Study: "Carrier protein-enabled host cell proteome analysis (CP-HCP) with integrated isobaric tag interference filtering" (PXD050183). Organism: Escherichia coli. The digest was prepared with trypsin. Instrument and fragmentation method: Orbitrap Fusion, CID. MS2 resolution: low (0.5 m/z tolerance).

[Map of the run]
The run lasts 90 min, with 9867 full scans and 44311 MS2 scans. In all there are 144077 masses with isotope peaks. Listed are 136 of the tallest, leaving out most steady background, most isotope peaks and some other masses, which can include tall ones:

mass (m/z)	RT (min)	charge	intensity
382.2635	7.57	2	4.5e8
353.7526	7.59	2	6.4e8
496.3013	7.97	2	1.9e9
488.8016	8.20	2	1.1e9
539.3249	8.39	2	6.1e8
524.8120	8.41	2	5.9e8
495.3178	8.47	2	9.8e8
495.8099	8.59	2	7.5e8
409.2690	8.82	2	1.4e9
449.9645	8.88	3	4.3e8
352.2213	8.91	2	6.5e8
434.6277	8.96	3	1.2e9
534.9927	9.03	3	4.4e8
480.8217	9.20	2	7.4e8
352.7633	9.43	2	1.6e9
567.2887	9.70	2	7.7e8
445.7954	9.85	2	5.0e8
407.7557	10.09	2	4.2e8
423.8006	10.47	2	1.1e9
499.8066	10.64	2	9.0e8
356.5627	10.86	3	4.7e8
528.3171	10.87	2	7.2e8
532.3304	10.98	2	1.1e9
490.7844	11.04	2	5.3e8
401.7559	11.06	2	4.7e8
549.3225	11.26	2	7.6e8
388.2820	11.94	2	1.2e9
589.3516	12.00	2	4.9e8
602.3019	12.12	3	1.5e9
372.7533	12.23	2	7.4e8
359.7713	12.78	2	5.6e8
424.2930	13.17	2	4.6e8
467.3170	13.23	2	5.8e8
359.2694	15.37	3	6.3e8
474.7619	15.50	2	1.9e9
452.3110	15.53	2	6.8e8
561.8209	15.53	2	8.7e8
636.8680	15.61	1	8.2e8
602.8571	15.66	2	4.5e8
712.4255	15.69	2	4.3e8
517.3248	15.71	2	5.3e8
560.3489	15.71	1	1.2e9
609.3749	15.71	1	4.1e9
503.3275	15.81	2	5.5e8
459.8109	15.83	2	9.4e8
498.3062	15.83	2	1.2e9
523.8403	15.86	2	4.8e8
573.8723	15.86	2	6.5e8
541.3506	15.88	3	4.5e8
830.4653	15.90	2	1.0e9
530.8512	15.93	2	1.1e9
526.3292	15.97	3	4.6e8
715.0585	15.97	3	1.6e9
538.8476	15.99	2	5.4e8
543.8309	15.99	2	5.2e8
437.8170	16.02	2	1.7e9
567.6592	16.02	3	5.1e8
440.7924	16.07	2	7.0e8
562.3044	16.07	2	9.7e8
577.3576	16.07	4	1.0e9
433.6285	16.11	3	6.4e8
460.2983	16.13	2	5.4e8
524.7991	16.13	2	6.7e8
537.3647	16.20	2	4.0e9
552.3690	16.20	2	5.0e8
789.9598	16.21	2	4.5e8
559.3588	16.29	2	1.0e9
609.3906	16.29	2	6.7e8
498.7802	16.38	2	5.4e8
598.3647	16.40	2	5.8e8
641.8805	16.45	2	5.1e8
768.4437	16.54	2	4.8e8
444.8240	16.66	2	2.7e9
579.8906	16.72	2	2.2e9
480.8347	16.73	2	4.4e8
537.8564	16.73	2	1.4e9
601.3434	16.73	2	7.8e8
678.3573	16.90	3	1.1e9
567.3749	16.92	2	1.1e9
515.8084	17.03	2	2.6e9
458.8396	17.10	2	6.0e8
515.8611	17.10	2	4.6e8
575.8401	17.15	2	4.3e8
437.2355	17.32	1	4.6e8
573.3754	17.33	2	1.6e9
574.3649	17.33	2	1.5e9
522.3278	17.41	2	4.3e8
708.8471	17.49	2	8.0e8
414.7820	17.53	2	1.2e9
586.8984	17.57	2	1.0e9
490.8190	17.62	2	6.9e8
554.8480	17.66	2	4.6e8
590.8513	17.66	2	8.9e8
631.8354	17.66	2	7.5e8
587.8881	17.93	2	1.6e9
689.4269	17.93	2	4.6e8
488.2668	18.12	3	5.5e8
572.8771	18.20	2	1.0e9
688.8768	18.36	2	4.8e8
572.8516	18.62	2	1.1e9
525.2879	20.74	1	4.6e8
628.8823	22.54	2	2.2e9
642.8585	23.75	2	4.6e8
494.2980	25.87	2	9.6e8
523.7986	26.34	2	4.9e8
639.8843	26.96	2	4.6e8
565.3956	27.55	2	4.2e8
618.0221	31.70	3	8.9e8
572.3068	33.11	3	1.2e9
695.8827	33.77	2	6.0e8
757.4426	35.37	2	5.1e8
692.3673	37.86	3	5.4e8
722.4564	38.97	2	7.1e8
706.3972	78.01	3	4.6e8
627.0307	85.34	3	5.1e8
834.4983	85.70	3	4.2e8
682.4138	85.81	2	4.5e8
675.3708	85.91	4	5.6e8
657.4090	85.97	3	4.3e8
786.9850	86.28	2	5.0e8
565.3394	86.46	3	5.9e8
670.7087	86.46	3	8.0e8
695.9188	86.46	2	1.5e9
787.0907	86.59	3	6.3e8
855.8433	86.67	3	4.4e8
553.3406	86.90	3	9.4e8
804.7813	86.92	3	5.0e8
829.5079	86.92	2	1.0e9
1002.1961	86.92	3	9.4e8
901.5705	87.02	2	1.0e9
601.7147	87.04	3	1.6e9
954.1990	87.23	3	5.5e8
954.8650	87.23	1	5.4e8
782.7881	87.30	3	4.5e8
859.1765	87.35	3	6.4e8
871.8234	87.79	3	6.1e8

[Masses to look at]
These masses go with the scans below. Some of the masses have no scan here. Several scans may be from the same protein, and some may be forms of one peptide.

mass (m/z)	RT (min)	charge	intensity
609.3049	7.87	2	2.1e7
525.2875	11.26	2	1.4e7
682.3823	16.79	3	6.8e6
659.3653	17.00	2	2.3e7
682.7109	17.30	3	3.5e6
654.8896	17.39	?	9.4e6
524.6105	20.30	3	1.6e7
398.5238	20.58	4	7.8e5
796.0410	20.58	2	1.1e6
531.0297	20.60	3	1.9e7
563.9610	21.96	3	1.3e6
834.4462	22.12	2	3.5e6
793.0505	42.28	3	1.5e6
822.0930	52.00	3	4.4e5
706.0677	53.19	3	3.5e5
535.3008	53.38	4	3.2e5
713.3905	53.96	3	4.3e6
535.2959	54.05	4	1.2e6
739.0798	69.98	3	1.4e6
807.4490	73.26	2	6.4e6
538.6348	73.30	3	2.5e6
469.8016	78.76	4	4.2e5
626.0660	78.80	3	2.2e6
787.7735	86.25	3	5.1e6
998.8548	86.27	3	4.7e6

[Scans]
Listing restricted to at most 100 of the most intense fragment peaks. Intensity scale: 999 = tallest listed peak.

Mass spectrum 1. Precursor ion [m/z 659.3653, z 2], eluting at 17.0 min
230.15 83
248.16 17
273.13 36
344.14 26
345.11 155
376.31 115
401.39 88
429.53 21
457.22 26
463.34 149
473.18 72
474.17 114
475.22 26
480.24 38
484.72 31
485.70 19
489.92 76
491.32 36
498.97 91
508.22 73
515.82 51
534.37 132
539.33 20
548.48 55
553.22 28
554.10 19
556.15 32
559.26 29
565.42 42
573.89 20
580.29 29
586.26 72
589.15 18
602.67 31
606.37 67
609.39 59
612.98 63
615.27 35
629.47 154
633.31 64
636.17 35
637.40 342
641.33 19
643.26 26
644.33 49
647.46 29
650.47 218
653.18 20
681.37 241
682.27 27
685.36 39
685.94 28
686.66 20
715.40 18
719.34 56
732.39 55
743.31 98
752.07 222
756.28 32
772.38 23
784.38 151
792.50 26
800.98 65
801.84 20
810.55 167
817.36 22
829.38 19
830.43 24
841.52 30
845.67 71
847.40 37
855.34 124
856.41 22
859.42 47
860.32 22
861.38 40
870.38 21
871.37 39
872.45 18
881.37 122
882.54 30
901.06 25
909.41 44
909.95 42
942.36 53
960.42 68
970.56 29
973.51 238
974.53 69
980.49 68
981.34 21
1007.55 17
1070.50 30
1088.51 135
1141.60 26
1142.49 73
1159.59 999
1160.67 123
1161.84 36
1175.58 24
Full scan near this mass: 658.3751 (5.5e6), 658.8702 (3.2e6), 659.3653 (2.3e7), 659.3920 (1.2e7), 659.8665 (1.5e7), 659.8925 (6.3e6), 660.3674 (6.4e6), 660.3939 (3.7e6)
Suggested sequence: (+229.16)-DYEFASK(+229.16)
Estimated probability: 0.99
Fragment ions: [(376.31, "y1"), (463.34, "y2"), (534.37, "y3"), (681.37, "y4"), (810.55, "y5"), (973.51, "y6"), (345.11, "b1"), (508.22, "b2"), (637.40, "b3"), (784.38, "b4"), (855.34, "b5"), (942.36, "b6"), (792.50, "y5-H2O"), (480.24, "a2"), (609.39, "a3"), (650.47, "precursor-H2O^2+"), (682.27, "y4 isotope"), (856.41, "b5 isotope"), (974.53, "y6 isotope")]

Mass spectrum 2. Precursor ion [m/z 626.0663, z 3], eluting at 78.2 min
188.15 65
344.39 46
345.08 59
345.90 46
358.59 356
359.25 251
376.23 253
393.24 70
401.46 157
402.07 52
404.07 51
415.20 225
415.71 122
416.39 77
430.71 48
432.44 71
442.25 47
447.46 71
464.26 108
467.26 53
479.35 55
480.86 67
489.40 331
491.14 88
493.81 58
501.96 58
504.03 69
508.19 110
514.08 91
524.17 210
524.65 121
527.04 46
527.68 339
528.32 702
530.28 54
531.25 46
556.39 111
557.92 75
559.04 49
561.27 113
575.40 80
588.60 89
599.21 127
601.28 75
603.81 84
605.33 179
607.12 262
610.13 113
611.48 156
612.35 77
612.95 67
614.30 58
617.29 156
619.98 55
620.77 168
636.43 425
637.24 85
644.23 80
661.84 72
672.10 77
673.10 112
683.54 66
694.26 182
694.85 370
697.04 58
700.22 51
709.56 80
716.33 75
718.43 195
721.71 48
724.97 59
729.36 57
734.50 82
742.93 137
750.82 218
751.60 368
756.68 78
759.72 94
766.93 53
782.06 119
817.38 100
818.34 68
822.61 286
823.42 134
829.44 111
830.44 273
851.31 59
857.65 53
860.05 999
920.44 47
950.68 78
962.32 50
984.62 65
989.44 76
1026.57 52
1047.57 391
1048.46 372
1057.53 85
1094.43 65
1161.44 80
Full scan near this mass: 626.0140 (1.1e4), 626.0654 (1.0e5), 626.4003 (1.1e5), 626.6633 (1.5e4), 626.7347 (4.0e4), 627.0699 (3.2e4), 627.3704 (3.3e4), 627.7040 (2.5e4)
Suggested sequence: (+229.16)-K(+229.16)EIPQWFIK(+229.16)
Estimated probability: 0.99
Fragment ions: [(376.23, "y1"), (489.40, "y2"), (636.43, "y3"), (822.61, "y4"), (950.68, "y5"), (1047.57, "y6"), (524.17, "y6^2+"), (716.33, "b2"), (358.59, "b2^2+"), (829.44, "b3"), (415.20, "b3^2+"), (464.26, "b4^2+"), (528.32, "b5^2+"), (694.85, "b7^2+"), (750.82, "b8^2+"), (637.24, "y3 isotope"), (823.42, "y4 isotope")]

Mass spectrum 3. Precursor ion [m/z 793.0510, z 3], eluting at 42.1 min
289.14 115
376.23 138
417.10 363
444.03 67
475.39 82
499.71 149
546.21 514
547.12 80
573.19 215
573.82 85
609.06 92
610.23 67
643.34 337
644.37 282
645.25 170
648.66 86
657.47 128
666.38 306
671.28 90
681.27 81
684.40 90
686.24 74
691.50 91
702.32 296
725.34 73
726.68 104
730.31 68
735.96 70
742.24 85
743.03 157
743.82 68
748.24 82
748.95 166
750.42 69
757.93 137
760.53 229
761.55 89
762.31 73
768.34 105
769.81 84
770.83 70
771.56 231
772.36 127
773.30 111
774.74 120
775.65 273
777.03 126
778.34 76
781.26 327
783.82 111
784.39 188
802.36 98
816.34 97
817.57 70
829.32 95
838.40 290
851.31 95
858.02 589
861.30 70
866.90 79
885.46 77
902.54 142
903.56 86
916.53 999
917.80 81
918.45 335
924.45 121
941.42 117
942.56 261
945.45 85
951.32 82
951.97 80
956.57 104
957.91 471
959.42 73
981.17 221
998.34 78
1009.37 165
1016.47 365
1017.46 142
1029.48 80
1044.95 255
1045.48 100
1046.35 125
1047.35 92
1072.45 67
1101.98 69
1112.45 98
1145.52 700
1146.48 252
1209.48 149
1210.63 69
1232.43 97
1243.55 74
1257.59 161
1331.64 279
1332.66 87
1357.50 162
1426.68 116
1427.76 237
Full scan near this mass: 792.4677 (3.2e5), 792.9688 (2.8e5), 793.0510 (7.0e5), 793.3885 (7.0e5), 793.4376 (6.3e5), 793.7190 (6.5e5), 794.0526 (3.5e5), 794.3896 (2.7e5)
Suggested sequence: (+229.16)-ASPADMTLEWQESGVEGANR
Estimated probability: 0.99
Fragment ions: [(289.14, "y2"), (417.10, "y4"), (546.21, "y5"), (645.25, "y6"), (702.32, "y7"), (918.45, "y9"), (1046.35, "y10"), (1232.43, "y11"), (681.27, "y12^2+"), (671.28, "b5"), (802.36, "b6"), (1016.47, "b8"), (1145.52, "b9"), (1331.64, "b10"), (666.38, "b10^2+"), (730.31, "b11^2+"), (838.40, "b13^2+"), (866.90, "b14^2+"), (916.53, "b15^2+"), (981.17, "b16^2+"), (1009.37, "b17^2+"), (1044.95, "b18^2+"), (1101.98, "b19^2+"), (1029.48, "y10-NH3"), (784.39, "b6-H2O"), (885.46, "b7-H2O"), (657.47, "b10-H2O^2+"), (829.32, "b13-H2O^2+"), (858.02, "b14-H2O^2+"), (643.34, "a5"), (547.12, "y5 isotope"), (1017.46, "b8 isotope"), (1047.35, "y10 isotope"), (1146.48, "b9 isotope"), (1332.66, "b10 isotope")]

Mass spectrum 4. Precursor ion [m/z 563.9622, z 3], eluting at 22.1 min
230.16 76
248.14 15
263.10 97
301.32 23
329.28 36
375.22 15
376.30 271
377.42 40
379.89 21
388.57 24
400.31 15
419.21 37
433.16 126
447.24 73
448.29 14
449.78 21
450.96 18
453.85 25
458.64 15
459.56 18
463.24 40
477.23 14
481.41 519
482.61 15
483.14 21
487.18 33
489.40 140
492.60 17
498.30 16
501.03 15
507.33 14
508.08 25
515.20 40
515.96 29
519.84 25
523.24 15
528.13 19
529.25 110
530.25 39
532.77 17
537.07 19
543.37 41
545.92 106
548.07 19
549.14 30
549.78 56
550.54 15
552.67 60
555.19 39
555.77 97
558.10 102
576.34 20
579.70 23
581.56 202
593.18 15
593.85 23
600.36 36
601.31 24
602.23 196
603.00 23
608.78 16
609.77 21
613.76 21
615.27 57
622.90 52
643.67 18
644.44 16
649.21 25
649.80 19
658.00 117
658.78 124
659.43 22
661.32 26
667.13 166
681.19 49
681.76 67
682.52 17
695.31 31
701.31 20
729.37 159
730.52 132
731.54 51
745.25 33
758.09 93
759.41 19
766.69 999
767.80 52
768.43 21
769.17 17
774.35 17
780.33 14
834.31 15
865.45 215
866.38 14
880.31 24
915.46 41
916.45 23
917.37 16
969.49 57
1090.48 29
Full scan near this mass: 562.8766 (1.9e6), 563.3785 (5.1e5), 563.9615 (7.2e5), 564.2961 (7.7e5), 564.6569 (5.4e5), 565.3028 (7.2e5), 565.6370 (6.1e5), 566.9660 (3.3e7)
Suggested sequence: (+229.16)-VAEAEMATMEK(+229.16) with a sodium ion in place of a proton (+21.982 Da) (unlocalised)
Estimated probability: 0.90
Fragment ions: [(376.30, "y1"), (481.41, "y6^2+"), (1090.48, "y7"), (545.92, "y7^2+"), (581.56, "y8^2+"), (329.28, "b1"), (529.25, "b3"), (600.36, "b4"), (729.37, "b5"), (658.00, "b10^2+"), (558.10, "precursor-H2O^3+"), (377.42, "y1 isotope"), (530.25, "b3 isotope")]

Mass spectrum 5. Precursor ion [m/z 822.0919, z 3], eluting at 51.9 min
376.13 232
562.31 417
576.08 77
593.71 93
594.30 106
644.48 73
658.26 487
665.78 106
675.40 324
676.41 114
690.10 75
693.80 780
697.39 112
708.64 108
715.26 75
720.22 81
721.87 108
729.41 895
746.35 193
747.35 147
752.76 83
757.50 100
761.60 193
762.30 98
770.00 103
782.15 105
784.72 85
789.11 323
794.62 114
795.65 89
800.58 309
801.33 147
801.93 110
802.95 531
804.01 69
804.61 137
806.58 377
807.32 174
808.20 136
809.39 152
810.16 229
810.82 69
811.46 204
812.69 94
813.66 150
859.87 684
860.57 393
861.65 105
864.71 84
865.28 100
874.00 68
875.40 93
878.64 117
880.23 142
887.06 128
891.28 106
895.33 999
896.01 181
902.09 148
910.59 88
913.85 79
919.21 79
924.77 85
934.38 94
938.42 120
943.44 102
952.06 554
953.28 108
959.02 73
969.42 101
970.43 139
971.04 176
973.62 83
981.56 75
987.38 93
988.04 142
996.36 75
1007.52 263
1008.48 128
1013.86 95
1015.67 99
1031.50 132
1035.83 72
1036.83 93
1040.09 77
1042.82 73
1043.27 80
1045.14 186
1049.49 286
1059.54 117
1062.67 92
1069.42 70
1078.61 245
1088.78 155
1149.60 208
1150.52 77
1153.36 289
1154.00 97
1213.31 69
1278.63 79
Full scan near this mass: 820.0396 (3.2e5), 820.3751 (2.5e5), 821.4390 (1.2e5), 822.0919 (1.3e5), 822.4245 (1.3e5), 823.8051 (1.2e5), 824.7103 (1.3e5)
Suggested sequence: (+229.16)-SGEFNGLDHEAAFNAIADK(+229.16)
Estimated probability: 0.99
Fragment ions: [(376.13, "y1"), (562.31, "y3"), (675.40, "y4"), (860.57, "y6"), (1007.52, "y7"), (1078.61, "y8"), (1149.60, "y9"), (1278.63, "y10"), (708.64, "y11^2+"), (981.56, "y16^2+"), (934.38, "b7"), (1049.49, "b8"), (593.71, "b9^2+"), (658.26, "b10^2+"), (693.80, "b11^2+"), (729.41, "b12^2+"), (802.95, "b13^2+"), (859.87, "b14^2+"), (895.33, "b15^2+"), (952.06, "b16^2+"), (987.38, "b17^2+"), (1045.14, "b18^2+"), (1031.50, "b8-H2O"), (746.35, "y5 or b5-H2O"), (676.41, "y4 isotope"), (861.65, "y6 isotope"), (1008.48, "y7 isotope"), (1150.52, "y9 isotope")]

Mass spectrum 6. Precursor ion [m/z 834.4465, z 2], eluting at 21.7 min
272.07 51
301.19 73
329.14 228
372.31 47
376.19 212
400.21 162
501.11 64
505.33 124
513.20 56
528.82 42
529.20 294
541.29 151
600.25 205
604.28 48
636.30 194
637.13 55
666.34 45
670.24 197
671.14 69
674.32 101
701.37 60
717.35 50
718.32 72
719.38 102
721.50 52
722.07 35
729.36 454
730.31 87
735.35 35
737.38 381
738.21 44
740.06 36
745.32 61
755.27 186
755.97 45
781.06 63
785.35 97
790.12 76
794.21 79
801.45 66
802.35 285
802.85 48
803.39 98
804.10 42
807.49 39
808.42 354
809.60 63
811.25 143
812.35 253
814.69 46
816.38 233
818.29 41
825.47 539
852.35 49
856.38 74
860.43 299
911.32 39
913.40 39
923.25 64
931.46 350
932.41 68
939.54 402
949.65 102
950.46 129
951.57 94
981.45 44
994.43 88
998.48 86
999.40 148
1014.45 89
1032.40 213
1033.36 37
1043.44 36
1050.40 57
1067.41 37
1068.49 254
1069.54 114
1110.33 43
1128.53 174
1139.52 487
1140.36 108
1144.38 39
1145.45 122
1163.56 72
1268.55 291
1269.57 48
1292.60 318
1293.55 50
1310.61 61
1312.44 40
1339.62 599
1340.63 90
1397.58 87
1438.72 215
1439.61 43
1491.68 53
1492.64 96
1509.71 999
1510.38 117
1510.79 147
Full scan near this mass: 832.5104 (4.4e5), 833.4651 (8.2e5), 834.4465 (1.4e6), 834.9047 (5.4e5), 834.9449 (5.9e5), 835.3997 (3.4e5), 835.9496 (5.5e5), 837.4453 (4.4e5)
Against scan 4, this peptide measures about 21.99 Da lighter. The peaks in common include scan 4's b1, b3, b4, b5 and y1. Moved by the same mass: scan 4's y7 to 1068.49.
Suggested sequence: (+229.16)-VAEAEMATMEK(+229.16)
Estimated probability: 0.99
Fragment ions: [(376.19, "y1"), (505.33, "y2"), (636.30, "y3"), (737.38, "y4"), (808.42, "y5"), (939.54, "y6"), (1068.49, "y7"), (1139.52, "y8"), (1268.55, "y9"), (1339.62, "y10"), (670.24, "y10^2+"), (329.14, "b1"), (400.21, "b2"), (529.20, "b3"), (600.25, "b4"), (729.36, "b5"), (860.43, "b6"), (931.46, "b7"), (1032.40, "b8"), (1163.56, "b9"), (1292.60, "b10"), (719.38, "y4-H2O"), (1050.40, "y7-H2O"), (913.40, "b7-H2O"), (1014.45, "b8-H2O"), (1145.45, "b9-H2O"), (301.19, "a1"), (372.31, "a2"), (701.37, "a5"), (825.47, "precursor-H2O^2+"), (637.13, "y3 isotope"), (730.31, "b5 isotope"), (738.21, "y4 isotope"), (809.60, "y5 isotope"), (932.41, "b7 isotope"), (1033.36, "b8 isotope"), (1069.54, "y7 isotope"), (1140.36, "y8 isotope"), (1269.57, "y9 isotope"), (1293.55, "b10 isotope"), (1340.63, "y10 isotope")]

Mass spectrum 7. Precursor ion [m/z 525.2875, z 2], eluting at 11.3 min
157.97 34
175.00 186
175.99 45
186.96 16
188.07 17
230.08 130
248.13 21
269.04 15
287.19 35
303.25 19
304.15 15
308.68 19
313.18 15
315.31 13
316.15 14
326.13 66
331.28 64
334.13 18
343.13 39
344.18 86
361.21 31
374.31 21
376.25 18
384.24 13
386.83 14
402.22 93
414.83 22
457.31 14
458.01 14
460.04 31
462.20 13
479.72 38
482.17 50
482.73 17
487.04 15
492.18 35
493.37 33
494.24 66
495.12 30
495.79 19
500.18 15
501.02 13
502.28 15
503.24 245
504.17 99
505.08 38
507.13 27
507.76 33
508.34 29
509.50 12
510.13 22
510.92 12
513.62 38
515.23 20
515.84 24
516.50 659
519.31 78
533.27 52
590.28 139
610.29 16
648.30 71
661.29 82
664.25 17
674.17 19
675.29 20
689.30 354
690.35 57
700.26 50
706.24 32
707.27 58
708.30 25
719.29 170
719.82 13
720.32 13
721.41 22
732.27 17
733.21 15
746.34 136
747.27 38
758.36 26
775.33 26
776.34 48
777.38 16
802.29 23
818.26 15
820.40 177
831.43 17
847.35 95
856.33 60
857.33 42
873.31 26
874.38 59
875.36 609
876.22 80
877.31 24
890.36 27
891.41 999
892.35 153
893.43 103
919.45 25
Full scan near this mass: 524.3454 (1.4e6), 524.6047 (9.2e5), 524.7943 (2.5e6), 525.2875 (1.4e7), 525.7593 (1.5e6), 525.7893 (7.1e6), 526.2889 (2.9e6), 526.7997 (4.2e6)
Suggested sequence: (+229.16)-TAMGVGER
Estimated probability: 0.99
Fragment ions: [(175.00, "y1"), (361.21, "y3"), (648.30, "y6"), (719.29, "y7"), (331.28, "b1"), (402.22, "b2"), (533.27, "b3"), (590.28, "b4"), (689.30, "b5"), (746.34, "b6"), (875.36, "b7"), (343.13, "y3-H2O"), (344.18, "y3-NH3"), (847.35, "a7"), (516.50, "precursor-H2O^2+"), (690.35, "b5 isotope"), (747.27, "b6 isotope"), (876.22, "b7 isotope")]

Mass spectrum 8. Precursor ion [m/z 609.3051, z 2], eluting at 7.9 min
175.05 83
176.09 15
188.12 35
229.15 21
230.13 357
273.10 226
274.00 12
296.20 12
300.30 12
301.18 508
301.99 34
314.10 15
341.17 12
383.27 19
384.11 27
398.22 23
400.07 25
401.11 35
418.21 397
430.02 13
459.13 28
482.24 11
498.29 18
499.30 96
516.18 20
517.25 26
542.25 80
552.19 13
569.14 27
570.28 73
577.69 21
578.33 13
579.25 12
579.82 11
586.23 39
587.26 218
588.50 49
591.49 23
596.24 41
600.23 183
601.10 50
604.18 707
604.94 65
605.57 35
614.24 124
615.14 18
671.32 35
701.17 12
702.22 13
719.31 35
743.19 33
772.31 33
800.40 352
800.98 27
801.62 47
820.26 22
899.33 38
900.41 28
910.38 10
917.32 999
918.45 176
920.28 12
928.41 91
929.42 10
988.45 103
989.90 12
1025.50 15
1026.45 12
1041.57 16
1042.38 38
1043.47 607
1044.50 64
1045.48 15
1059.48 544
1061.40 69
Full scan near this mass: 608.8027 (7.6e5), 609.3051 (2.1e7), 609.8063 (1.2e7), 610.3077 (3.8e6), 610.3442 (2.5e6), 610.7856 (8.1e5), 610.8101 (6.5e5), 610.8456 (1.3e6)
Suggested sequence: (+229.16)-APTDGEQDR
Estimated probability: 0.99
Fragment ions: [(175.05, "y1"), (418.21, "y3"), (604.18, "y5"), (719.31, "y6"), (820.26, "y7"), (917.32, "y8"), (459.13, "y8^2+"), (301.18, "b1"), (398.22, "b2"), (499.30, "b3"), (614.24, "b4"), (671.32, "b5"), (800.40, "b6"), (928.41, "b7"), (1043.47, "b8"), (400.07, "y3-H2O"), (401.11, "y3-NH3"), (586.23, "y5-H2O"), (587.26, "y5-NH3"), (899.33, "y8-H2O"), (596.24, "b4-H2O"), (273.10, "y2-NH3 or a1"), (600.23, "precursor-H2O^2+"), (615.14, "b4 isotope"), (918.45, "y8 isotope"), (929.42, "b7 isotope"), (1044.50, "b8 isotope")]

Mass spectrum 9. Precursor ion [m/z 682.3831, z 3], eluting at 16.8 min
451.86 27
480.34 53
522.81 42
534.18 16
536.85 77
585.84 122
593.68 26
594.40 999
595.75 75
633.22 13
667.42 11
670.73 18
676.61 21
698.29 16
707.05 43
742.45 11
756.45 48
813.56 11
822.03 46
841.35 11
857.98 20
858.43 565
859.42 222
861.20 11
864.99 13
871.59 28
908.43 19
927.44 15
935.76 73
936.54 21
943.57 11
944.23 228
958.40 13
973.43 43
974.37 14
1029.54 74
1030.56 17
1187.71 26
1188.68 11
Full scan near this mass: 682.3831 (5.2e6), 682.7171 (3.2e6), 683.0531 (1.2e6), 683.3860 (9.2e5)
Suggested sequence: (+229.16)-SK(+229.16)NNGIDPQVMVER
Estimated probability: 0.99
Fragment ions: [(858.43, "y7"), (973.43, "y8"), (451.86, "b4^2+"), (480.34, "b5^2+"), (536.85, "b6^2+"), (1187.71, "b7"), (594.40, "b7^2+"), (707.05, "b9^2+"), (756.45, "b10^2+"), (822.03, "b11^2+"), (871.59, "b12^2+"), (676.61, "precursor-H2O^3+"), (859.42, "y7 isotope"), (974.37, "y8 isotope"), (1188.68, "b7 isotope")]

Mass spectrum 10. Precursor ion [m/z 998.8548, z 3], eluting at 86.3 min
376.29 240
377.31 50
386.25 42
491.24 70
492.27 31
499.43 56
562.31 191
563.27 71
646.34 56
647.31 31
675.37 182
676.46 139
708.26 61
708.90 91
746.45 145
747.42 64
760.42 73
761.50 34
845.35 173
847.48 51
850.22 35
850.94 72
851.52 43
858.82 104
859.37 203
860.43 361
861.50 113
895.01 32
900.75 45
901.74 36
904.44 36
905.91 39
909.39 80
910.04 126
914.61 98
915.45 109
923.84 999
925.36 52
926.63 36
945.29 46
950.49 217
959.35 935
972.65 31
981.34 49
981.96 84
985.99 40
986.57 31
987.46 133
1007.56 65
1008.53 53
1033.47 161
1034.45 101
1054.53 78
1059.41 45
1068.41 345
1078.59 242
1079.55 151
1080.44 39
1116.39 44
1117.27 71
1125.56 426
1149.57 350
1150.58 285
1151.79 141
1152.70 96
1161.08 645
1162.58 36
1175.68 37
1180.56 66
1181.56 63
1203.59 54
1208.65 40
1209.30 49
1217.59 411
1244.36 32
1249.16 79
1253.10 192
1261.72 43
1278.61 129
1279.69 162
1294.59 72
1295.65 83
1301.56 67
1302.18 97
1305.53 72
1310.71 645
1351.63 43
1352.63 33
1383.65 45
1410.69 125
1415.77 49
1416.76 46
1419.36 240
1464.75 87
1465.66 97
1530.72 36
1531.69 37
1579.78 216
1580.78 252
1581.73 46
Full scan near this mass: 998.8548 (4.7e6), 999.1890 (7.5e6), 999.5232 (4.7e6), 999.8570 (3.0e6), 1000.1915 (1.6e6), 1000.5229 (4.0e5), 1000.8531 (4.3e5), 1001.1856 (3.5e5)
Relative to scan 5, the neutral mass is about 530.29 Da heavier. Shared peaks include scan 5's y3, y4, y6, y7, y8, y9, y10 and y16^2+. Moved by the same mass, divided by the ion's charge: scan 5's b7 to 1464.75 (b12 here), b8 to 1579.78 (b13 here), b10^2+ to 923.84 (b15^2+ here), b11^2+ to 959.35 (b16^2+ here), b13^2+ to 1068.41 (b18^2+ here).
Suggested sequence: (+229.16)-GVLFNSGEFNGLDHEAAFNAIADK(+229.16)
Estimated probability: 0.99
Fragment ions: [(376.29, "y1"), (491.24, "y2"), (562.31, "y3"), (675.37, "y4"), (746.45, "y5"), (860.43, "y6"), (1007.56, "y7"), (1078.59, "y8"), (1149.57, "y9"), (1278.61, "y10"), (1415.77, "y11"), (1530.72, "y12"), (850.94, "y14^2+"), (981.96, "y16^2+"), (386.25, "b2"), (499.43, "b3"), (646.34, "b4"), (760.42, "b5"), (847.48, "b6"), (904.44, "b7"), (1033.47, "b8"), (1180.56, "b9"), (1294.59, "b10"), (1351.63, "b11"), (1464.75, "b12"), (1579.78, "b13"), (859.37, "b14^2+"), (923.84, "b15^2+"), (959.35, "b16^2+"), (1068.41, "b18^2+"), (1217.59, "b21^2+"), (1253.10, "b22^2+"), (1162.58, "b9-H2O"), (914.61, "b15-H2O^2+"), (377.31, "y1 isotope"), (492.27, "y2 isotope"), (563.27, "y3 isotope"), (647.31, "b4 isotope"), (747.42, "y5 isotope"), (761.50, "b5 isotope"), (861.50, "y6 isotope"), (1008.53, "y7 isotope"), (1034.45, "b8 isotope"), (1079.55, "y8 isotope"), (1150.58, "y9 isotope"), (1352.63, "b11 isotope"), (1416.76, "y11 isotope"), (1465.66, "b12 isotope"), (1531.69, "y12 isotope"), (1580.78, "b13 isotope")]

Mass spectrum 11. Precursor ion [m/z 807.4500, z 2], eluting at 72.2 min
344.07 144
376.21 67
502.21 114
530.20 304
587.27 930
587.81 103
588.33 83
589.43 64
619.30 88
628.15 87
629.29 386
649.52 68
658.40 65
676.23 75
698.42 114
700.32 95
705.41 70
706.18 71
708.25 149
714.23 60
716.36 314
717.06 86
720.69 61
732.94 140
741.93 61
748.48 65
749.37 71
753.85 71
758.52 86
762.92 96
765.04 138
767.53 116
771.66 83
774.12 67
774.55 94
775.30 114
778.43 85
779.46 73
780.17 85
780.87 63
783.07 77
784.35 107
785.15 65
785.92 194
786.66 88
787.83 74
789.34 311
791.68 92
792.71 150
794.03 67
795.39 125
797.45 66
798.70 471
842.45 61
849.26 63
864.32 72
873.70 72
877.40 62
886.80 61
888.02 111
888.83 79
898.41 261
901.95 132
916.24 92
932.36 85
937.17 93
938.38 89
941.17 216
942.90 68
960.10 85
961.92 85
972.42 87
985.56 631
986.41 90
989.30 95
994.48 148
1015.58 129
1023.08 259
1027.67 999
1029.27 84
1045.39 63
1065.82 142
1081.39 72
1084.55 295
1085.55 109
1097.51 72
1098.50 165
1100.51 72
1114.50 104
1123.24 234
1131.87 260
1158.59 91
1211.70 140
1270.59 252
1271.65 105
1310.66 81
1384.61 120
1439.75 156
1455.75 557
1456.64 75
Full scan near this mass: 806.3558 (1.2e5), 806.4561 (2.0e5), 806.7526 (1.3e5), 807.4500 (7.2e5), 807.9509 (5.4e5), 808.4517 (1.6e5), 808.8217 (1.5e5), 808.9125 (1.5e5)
Suggested sequence: (+229.16)-NWVSPVDAIVER
Estimated probability: 0.99
Fragment ions: [(587.27, "y5"), (898.41, "y8"), (985.56, "y9"), (1084.55, "y10"), (1270.59, "y11"), (344.07, "b1"), (530.20, "b2"), (629.29, "b3"), (716.36, "b4"), (1027.67, "b7"), (1098.50, "b8"), (1211.70, "b9"), (1310.66, "b10"), (1439.75, "b11"), (784.35, "y7-NH3"), (795.39, "b5-H2O"), (1081.39, "b8-NH3"), (502.21, "a2"), (798.70, "precursor-H2O^2+"), (785.15, "y7-NH3 isotope"), (986.41, "y9 isotope"), (1085.55, "y10 isotope"), (1271.65, "y11 isotope")]

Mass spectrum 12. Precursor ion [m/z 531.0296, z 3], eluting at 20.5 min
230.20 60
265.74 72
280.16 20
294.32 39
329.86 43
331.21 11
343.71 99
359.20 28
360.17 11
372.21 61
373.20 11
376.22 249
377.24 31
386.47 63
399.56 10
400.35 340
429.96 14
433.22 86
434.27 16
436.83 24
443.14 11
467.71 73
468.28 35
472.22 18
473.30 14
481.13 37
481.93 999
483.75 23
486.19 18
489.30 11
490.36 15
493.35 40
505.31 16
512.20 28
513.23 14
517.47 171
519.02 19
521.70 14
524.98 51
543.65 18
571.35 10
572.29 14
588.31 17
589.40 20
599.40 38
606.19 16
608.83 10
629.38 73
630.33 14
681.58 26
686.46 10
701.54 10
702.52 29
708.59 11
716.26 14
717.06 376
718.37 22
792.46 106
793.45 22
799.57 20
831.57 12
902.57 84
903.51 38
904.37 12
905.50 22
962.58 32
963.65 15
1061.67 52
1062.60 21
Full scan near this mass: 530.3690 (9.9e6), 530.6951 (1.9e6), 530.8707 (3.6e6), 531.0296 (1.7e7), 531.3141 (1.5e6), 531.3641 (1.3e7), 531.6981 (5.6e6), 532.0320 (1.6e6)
Suggested sequence: (+229.16)-K(+229.16)VIYVPGK(+229.16)
Estimated probability: 0.99
Fragment ions: [(376.22, "y1"), (433.22, "y2"), (265.74, "y3^2+"), (629.38, "y4"), (792.46, "y5"), (905.50, "y6"), (294.32, "b1^2+"), (343.71, "b2^2+"), (400.35, "b3^2+"), (962.58, "b4"), (481.93, "b4^2+"), (1061.67, "b5"), (359.20, "y1-NH3"), (512.20, "y3-H2O"), (599.40, "b7-H2O^2+"), (377.24, "y1 isotope"), (434.27, "y2 isotope"), (630.33, "y4 isotope"), (793.45, "y5 isotope"), (963.65, "b4 isotope"), (1062.60, "b5 isotope")]

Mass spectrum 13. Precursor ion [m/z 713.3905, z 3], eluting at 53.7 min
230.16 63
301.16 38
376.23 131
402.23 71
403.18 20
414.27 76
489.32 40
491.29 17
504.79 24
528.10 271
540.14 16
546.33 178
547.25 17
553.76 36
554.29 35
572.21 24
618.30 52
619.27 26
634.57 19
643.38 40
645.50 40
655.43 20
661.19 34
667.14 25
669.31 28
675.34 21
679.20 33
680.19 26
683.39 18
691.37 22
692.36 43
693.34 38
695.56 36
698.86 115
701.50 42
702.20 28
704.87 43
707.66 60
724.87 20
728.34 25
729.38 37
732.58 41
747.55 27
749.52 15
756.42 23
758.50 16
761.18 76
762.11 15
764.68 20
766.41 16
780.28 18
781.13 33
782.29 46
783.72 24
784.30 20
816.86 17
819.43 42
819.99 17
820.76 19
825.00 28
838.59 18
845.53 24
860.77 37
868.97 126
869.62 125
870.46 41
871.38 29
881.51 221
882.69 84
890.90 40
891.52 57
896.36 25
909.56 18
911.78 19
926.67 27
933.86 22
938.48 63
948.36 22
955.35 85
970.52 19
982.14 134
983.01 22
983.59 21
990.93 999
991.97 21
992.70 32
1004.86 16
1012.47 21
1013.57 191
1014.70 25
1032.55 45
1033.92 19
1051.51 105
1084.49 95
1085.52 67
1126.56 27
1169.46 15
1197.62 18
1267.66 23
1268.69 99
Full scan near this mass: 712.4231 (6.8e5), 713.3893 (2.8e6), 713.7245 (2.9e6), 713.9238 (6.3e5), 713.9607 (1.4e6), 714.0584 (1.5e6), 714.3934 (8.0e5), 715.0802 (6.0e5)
Suggested sequence: (+229.16)-GDVAALNVDALTENQK(+229.16) plus a sodium ion in place of a proton (+21.982 Da), site not determined
Estimated probability: 0.90
Fragment ions: [(376.23, "y1"), (618.30, "y3"), (983.59, "y6"), (528.10, "y7^2+"), (819.43, "y13^2+"), (868.97, "y14^2+"), (402.23, "b2"), (572.21, "b4"), (643.38, "b5"), (756.42, "b6"), (1084.49, "b9"), (554.29, "b4-H2O"), (1268.69, "b11 or y9"), (403.18, "b2 isotope"), (619.27, "y3 isotope"), (1085.52, "b9 isotope")]

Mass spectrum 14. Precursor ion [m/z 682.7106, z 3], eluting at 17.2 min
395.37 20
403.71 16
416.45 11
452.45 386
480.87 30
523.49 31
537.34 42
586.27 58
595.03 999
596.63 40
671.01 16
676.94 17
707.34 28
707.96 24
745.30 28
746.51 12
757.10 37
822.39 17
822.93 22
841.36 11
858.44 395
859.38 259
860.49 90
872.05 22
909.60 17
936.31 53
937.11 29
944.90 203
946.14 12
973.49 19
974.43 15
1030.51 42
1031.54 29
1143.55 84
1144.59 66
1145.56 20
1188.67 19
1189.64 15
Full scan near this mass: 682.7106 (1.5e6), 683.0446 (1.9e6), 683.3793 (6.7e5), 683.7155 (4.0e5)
Compared with scan 9, this peptide measures about 0.98 Da heavier. The peaks in common include scan 9's b6^2+, b9^2+, b12^2+, y7 and y8.
Suggested sequence: (+229.16)-SK(+229.16)NN(+0.98)GIDPQVMVER
Estimated probability: 0.85
Alternatives: (+229.16)-SK(+229.16)N(+0.98)NGIDPQVMVER [0.15]
Fragment ions for the leading candidate: [(858.44, "y7"), (973.49, "y8"), (1143.55, "y10"), (452.45, "b4^2+"), (480.87, "b5^2+"), (537.34, "b6^2+"), (1188.67, "b7"), (595.03, "b7^2+"), (707.34, "b9^2+"), (757.10, "b10^2+"), (872.05, "b12^2+"), (859.38, "y7 isotope"), (974.43, "y8 isotope"), (1144.59, "y10 isotope"), (1189.64, "b7 isotope")]

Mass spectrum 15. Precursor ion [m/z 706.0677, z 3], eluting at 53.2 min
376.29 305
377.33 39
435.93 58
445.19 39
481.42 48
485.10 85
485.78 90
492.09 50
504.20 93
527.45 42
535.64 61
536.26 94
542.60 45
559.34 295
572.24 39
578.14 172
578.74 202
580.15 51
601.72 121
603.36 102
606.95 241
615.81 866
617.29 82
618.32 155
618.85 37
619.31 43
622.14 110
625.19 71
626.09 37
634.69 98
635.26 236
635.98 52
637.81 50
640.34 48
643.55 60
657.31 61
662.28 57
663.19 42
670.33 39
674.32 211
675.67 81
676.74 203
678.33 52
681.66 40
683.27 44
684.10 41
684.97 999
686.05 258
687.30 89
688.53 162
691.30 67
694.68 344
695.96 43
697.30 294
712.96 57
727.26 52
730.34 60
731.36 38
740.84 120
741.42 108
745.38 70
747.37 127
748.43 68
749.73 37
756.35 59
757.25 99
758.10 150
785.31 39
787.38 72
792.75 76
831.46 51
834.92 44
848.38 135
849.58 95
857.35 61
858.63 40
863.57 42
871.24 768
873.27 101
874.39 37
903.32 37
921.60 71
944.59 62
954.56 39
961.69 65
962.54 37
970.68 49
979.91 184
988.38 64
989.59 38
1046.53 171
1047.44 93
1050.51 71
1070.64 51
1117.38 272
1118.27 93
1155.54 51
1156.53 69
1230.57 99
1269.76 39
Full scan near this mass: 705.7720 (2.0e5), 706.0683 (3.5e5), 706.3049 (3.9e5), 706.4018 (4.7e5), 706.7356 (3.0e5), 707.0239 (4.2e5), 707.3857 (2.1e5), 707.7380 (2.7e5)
Relative to scan 13, this peptide measures about 21.97 Da lighter. Recurring here: that scan's b4, b6, y1 and y3.
Suggested sequence: (+229.16)-GDVAALNVDALTENQK(+229.16)
Estimated probability: 0.99
Fragment ions: [(376.29, "y1"), (504.20, "y2"), (618.32, "y3"), (747.37, "y4"), (848.38, "y5"), (572.24, "b4"), (756.35, "b6"), (485.78, "b8^2+"), (1155.54, "b10"), (578.74, "b10^2+"), (635.26, "b11^2+"), (684.97, "b12^2+"), (871.24, "b15^2+"), (740.84, "b13-H2O^2+"), (377.33, "y1 isotope"), (748.43, "y4 isotope")]

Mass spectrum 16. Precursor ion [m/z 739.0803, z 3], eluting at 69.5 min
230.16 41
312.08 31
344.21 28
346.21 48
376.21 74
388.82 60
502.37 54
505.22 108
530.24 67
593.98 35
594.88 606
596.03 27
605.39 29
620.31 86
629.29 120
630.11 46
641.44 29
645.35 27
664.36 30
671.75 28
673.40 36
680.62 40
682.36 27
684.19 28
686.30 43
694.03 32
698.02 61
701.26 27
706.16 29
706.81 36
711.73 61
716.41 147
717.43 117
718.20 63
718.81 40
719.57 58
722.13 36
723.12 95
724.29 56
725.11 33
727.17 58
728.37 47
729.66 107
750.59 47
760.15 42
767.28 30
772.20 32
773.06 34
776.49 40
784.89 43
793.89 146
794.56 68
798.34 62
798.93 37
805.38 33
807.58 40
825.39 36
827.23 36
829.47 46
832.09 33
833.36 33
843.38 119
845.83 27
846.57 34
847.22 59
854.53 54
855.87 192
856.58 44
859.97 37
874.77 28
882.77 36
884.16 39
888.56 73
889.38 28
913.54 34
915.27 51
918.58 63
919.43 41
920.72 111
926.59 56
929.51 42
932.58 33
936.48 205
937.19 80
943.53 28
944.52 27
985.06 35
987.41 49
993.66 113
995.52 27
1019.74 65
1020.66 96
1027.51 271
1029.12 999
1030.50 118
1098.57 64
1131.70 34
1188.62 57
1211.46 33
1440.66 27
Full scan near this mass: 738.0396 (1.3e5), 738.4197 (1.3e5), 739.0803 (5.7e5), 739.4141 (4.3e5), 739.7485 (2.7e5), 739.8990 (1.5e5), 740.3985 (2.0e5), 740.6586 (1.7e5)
Compared with scan 11, this peptide measures about 601.33 Da heavier. Shared peaks include scan 11's b1, b2, b3, b4, b7 and b8. Moved by the same mass: scan 11's y5 to 1188.62 (y8 here).
Suggested sequence: (+229.16)-NWVSPVDAIVERDEK(+229.16)
Estimated probability: 0.99
Fragment ions: [(376.21, "y1"), (505.22, "y2"), (620.31, "y3"), (776.49, "y4"), (1188.62, "y8"), (594.88, "y8^2+"), (793.89, "y12^2+"), (843.38, "y13^2+"), (936.48, "y14^2+"), (344.21, "b1"), (530.24, "b2"), (629.29, "b3"), (716.41, "b4"), (1027.51, "b7"), (1098.57, "b8"), (855.87, "b13^2+"), (920.72, "b14^2+"), (630.11, "b3 isotope")]

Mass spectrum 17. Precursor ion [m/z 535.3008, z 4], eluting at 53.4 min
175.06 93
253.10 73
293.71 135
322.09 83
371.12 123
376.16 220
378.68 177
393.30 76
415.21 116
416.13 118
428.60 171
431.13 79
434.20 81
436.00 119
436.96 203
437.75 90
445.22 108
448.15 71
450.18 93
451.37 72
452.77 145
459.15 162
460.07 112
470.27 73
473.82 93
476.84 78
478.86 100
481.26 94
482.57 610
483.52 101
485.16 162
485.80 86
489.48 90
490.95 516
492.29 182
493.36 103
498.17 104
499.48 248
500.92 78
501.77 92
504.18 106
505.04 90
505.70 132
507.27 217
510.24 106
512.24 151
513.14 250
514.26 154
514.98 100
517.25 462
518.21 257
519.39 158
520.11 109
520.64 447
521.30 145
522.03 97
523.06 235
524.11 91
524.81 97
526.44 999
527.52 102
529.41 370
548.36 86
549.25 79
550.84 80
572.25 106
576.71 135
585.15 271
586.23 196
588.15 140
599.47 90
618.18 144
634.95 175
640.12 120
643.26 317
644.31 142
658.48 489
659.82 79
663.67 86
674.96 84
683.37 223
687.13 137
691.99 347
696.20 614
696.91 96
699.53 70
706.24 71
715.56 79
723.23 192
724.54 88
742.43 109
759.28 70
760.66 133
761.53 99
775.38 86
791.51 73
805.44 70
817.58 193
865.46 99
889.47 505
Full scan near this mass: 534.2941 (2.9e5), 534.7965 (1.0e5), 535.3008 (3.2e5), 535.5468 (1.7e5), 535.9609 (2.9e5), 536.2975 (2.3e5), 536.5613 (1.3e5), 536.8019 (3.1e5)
Suggested sequence: (+229.16)-GDVAALNVDALTENQK(+229.16) + a sodium ion in place of a proton (+21.982 Da) (site open)
Estimated probability: 0.40
Fragment ions: [(376.16, "y1"), (504.18, "y2"), (691.99, "y10^2+"), (572.25, "b4"), (643.26, "b5"), (634.95, "y9^2+ or b11^2+"), (644.31, "b5 isotope")]

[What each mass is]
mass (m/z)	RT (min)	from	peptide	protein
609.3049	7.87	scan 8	(+229.16)-APTDGEQDR	leuS
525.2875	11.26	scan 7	(+229.16)-TAMGVGER	leuS
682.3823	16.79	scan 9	(+229.16)-SK(+229.16)NNGIDPQVMVER	leuS
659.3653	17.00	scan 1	(+229.16)-DYEFASK(+229.16)	leuS
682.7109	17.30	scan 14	(+229.16)-SK(+229.16)NN(+0.98)GIDPQVMVER (site uncertain)	leuS
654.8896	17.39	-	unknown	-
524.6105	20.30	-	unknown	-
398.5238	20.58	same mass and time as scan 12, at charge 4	(+229.16)-K(+229.16)VIYVPGK(+229.16)	leuS
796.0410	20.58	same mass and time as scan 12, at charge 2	(+229.16)-K(+229.16)VIYVPGK(+229.16)	leuS
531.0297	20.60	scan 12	(+229.16)-K(+229.16)VIYVPGK(+229.16)	leuS
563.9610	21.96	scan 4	(+229.16)-VAEAEMATMEK(+229.16) + a sodium ion in place of a proton (+21.982 Da) (site open)	leuS
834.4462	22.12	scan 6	(+229.16)-VAEAEMATMEK(+229.16)	leuS
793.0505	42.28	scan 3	(+229.16)-ASPADMTLEWQESGVEGANR	leuS
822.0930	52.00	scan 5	(+229.16)-SGEFNGLDHEAAFNAIADK(+229.16)	leuS
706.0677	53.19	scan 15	(+229.16)-GDVAALNVDALTENQK(+229.16)	leuS
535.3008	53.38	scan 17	(+229.16)-GDVAALNVDALTENQK(+229.16) with a sodium ion in place of a proton (+21.982 Da) (unlocalised) (only a guess)	leuS, if the peptide is right
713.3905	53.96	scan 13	(+229.16)-GDVAALNVDALTENQK(+229.16) and a sodium ion in place of a proton (+21.982 Da), position not fixed by the fragments	leuS
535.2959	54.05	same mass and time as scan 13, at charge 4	(+229.16)-GDVAALNVDALTENQK(+229.16) and a sodium ion in place of a proton (+21.982 Da), position not fixed by the fragments	leuS
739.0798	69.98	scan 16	(+229.16)-NWVSPVDAIVERDEK(+229.16)	leuS
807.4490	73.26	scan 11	(+229.16)-NWVSPVDAIVER	leuS
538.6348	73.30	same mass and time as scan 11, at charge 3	(+229.16)-NWVSPVDAIVER	leuS
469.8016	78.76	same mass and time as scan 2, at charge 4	(+229.16)-K(+229.16)EIPQWFIK(+229.16)	leuS
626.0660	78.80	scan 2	(+229.16)-K(+229.16)EIPQWFIK(+229.16)	leuS
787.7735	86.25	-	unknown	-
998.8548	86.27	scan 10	(+229.16)-GVLFNSGEFNGLDHEAAFNAIADK(+229.16)	leuS

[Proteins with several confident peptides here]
- Scans 1, 2, 3, 4, 5, 6, 7, 8, 9, 10, 11, 12, 13, 14, 15 and 16: 13 peptides of Leucine--tRNA ligase (leuS, P07813). These scans cover residues 186-194, 290-300, 345-351, 379-402, 404-411, 584-598, 623-636, 649-668, 684-699, 739-747 and 846-853 of its 860 residues. Scan 17 may belong here too.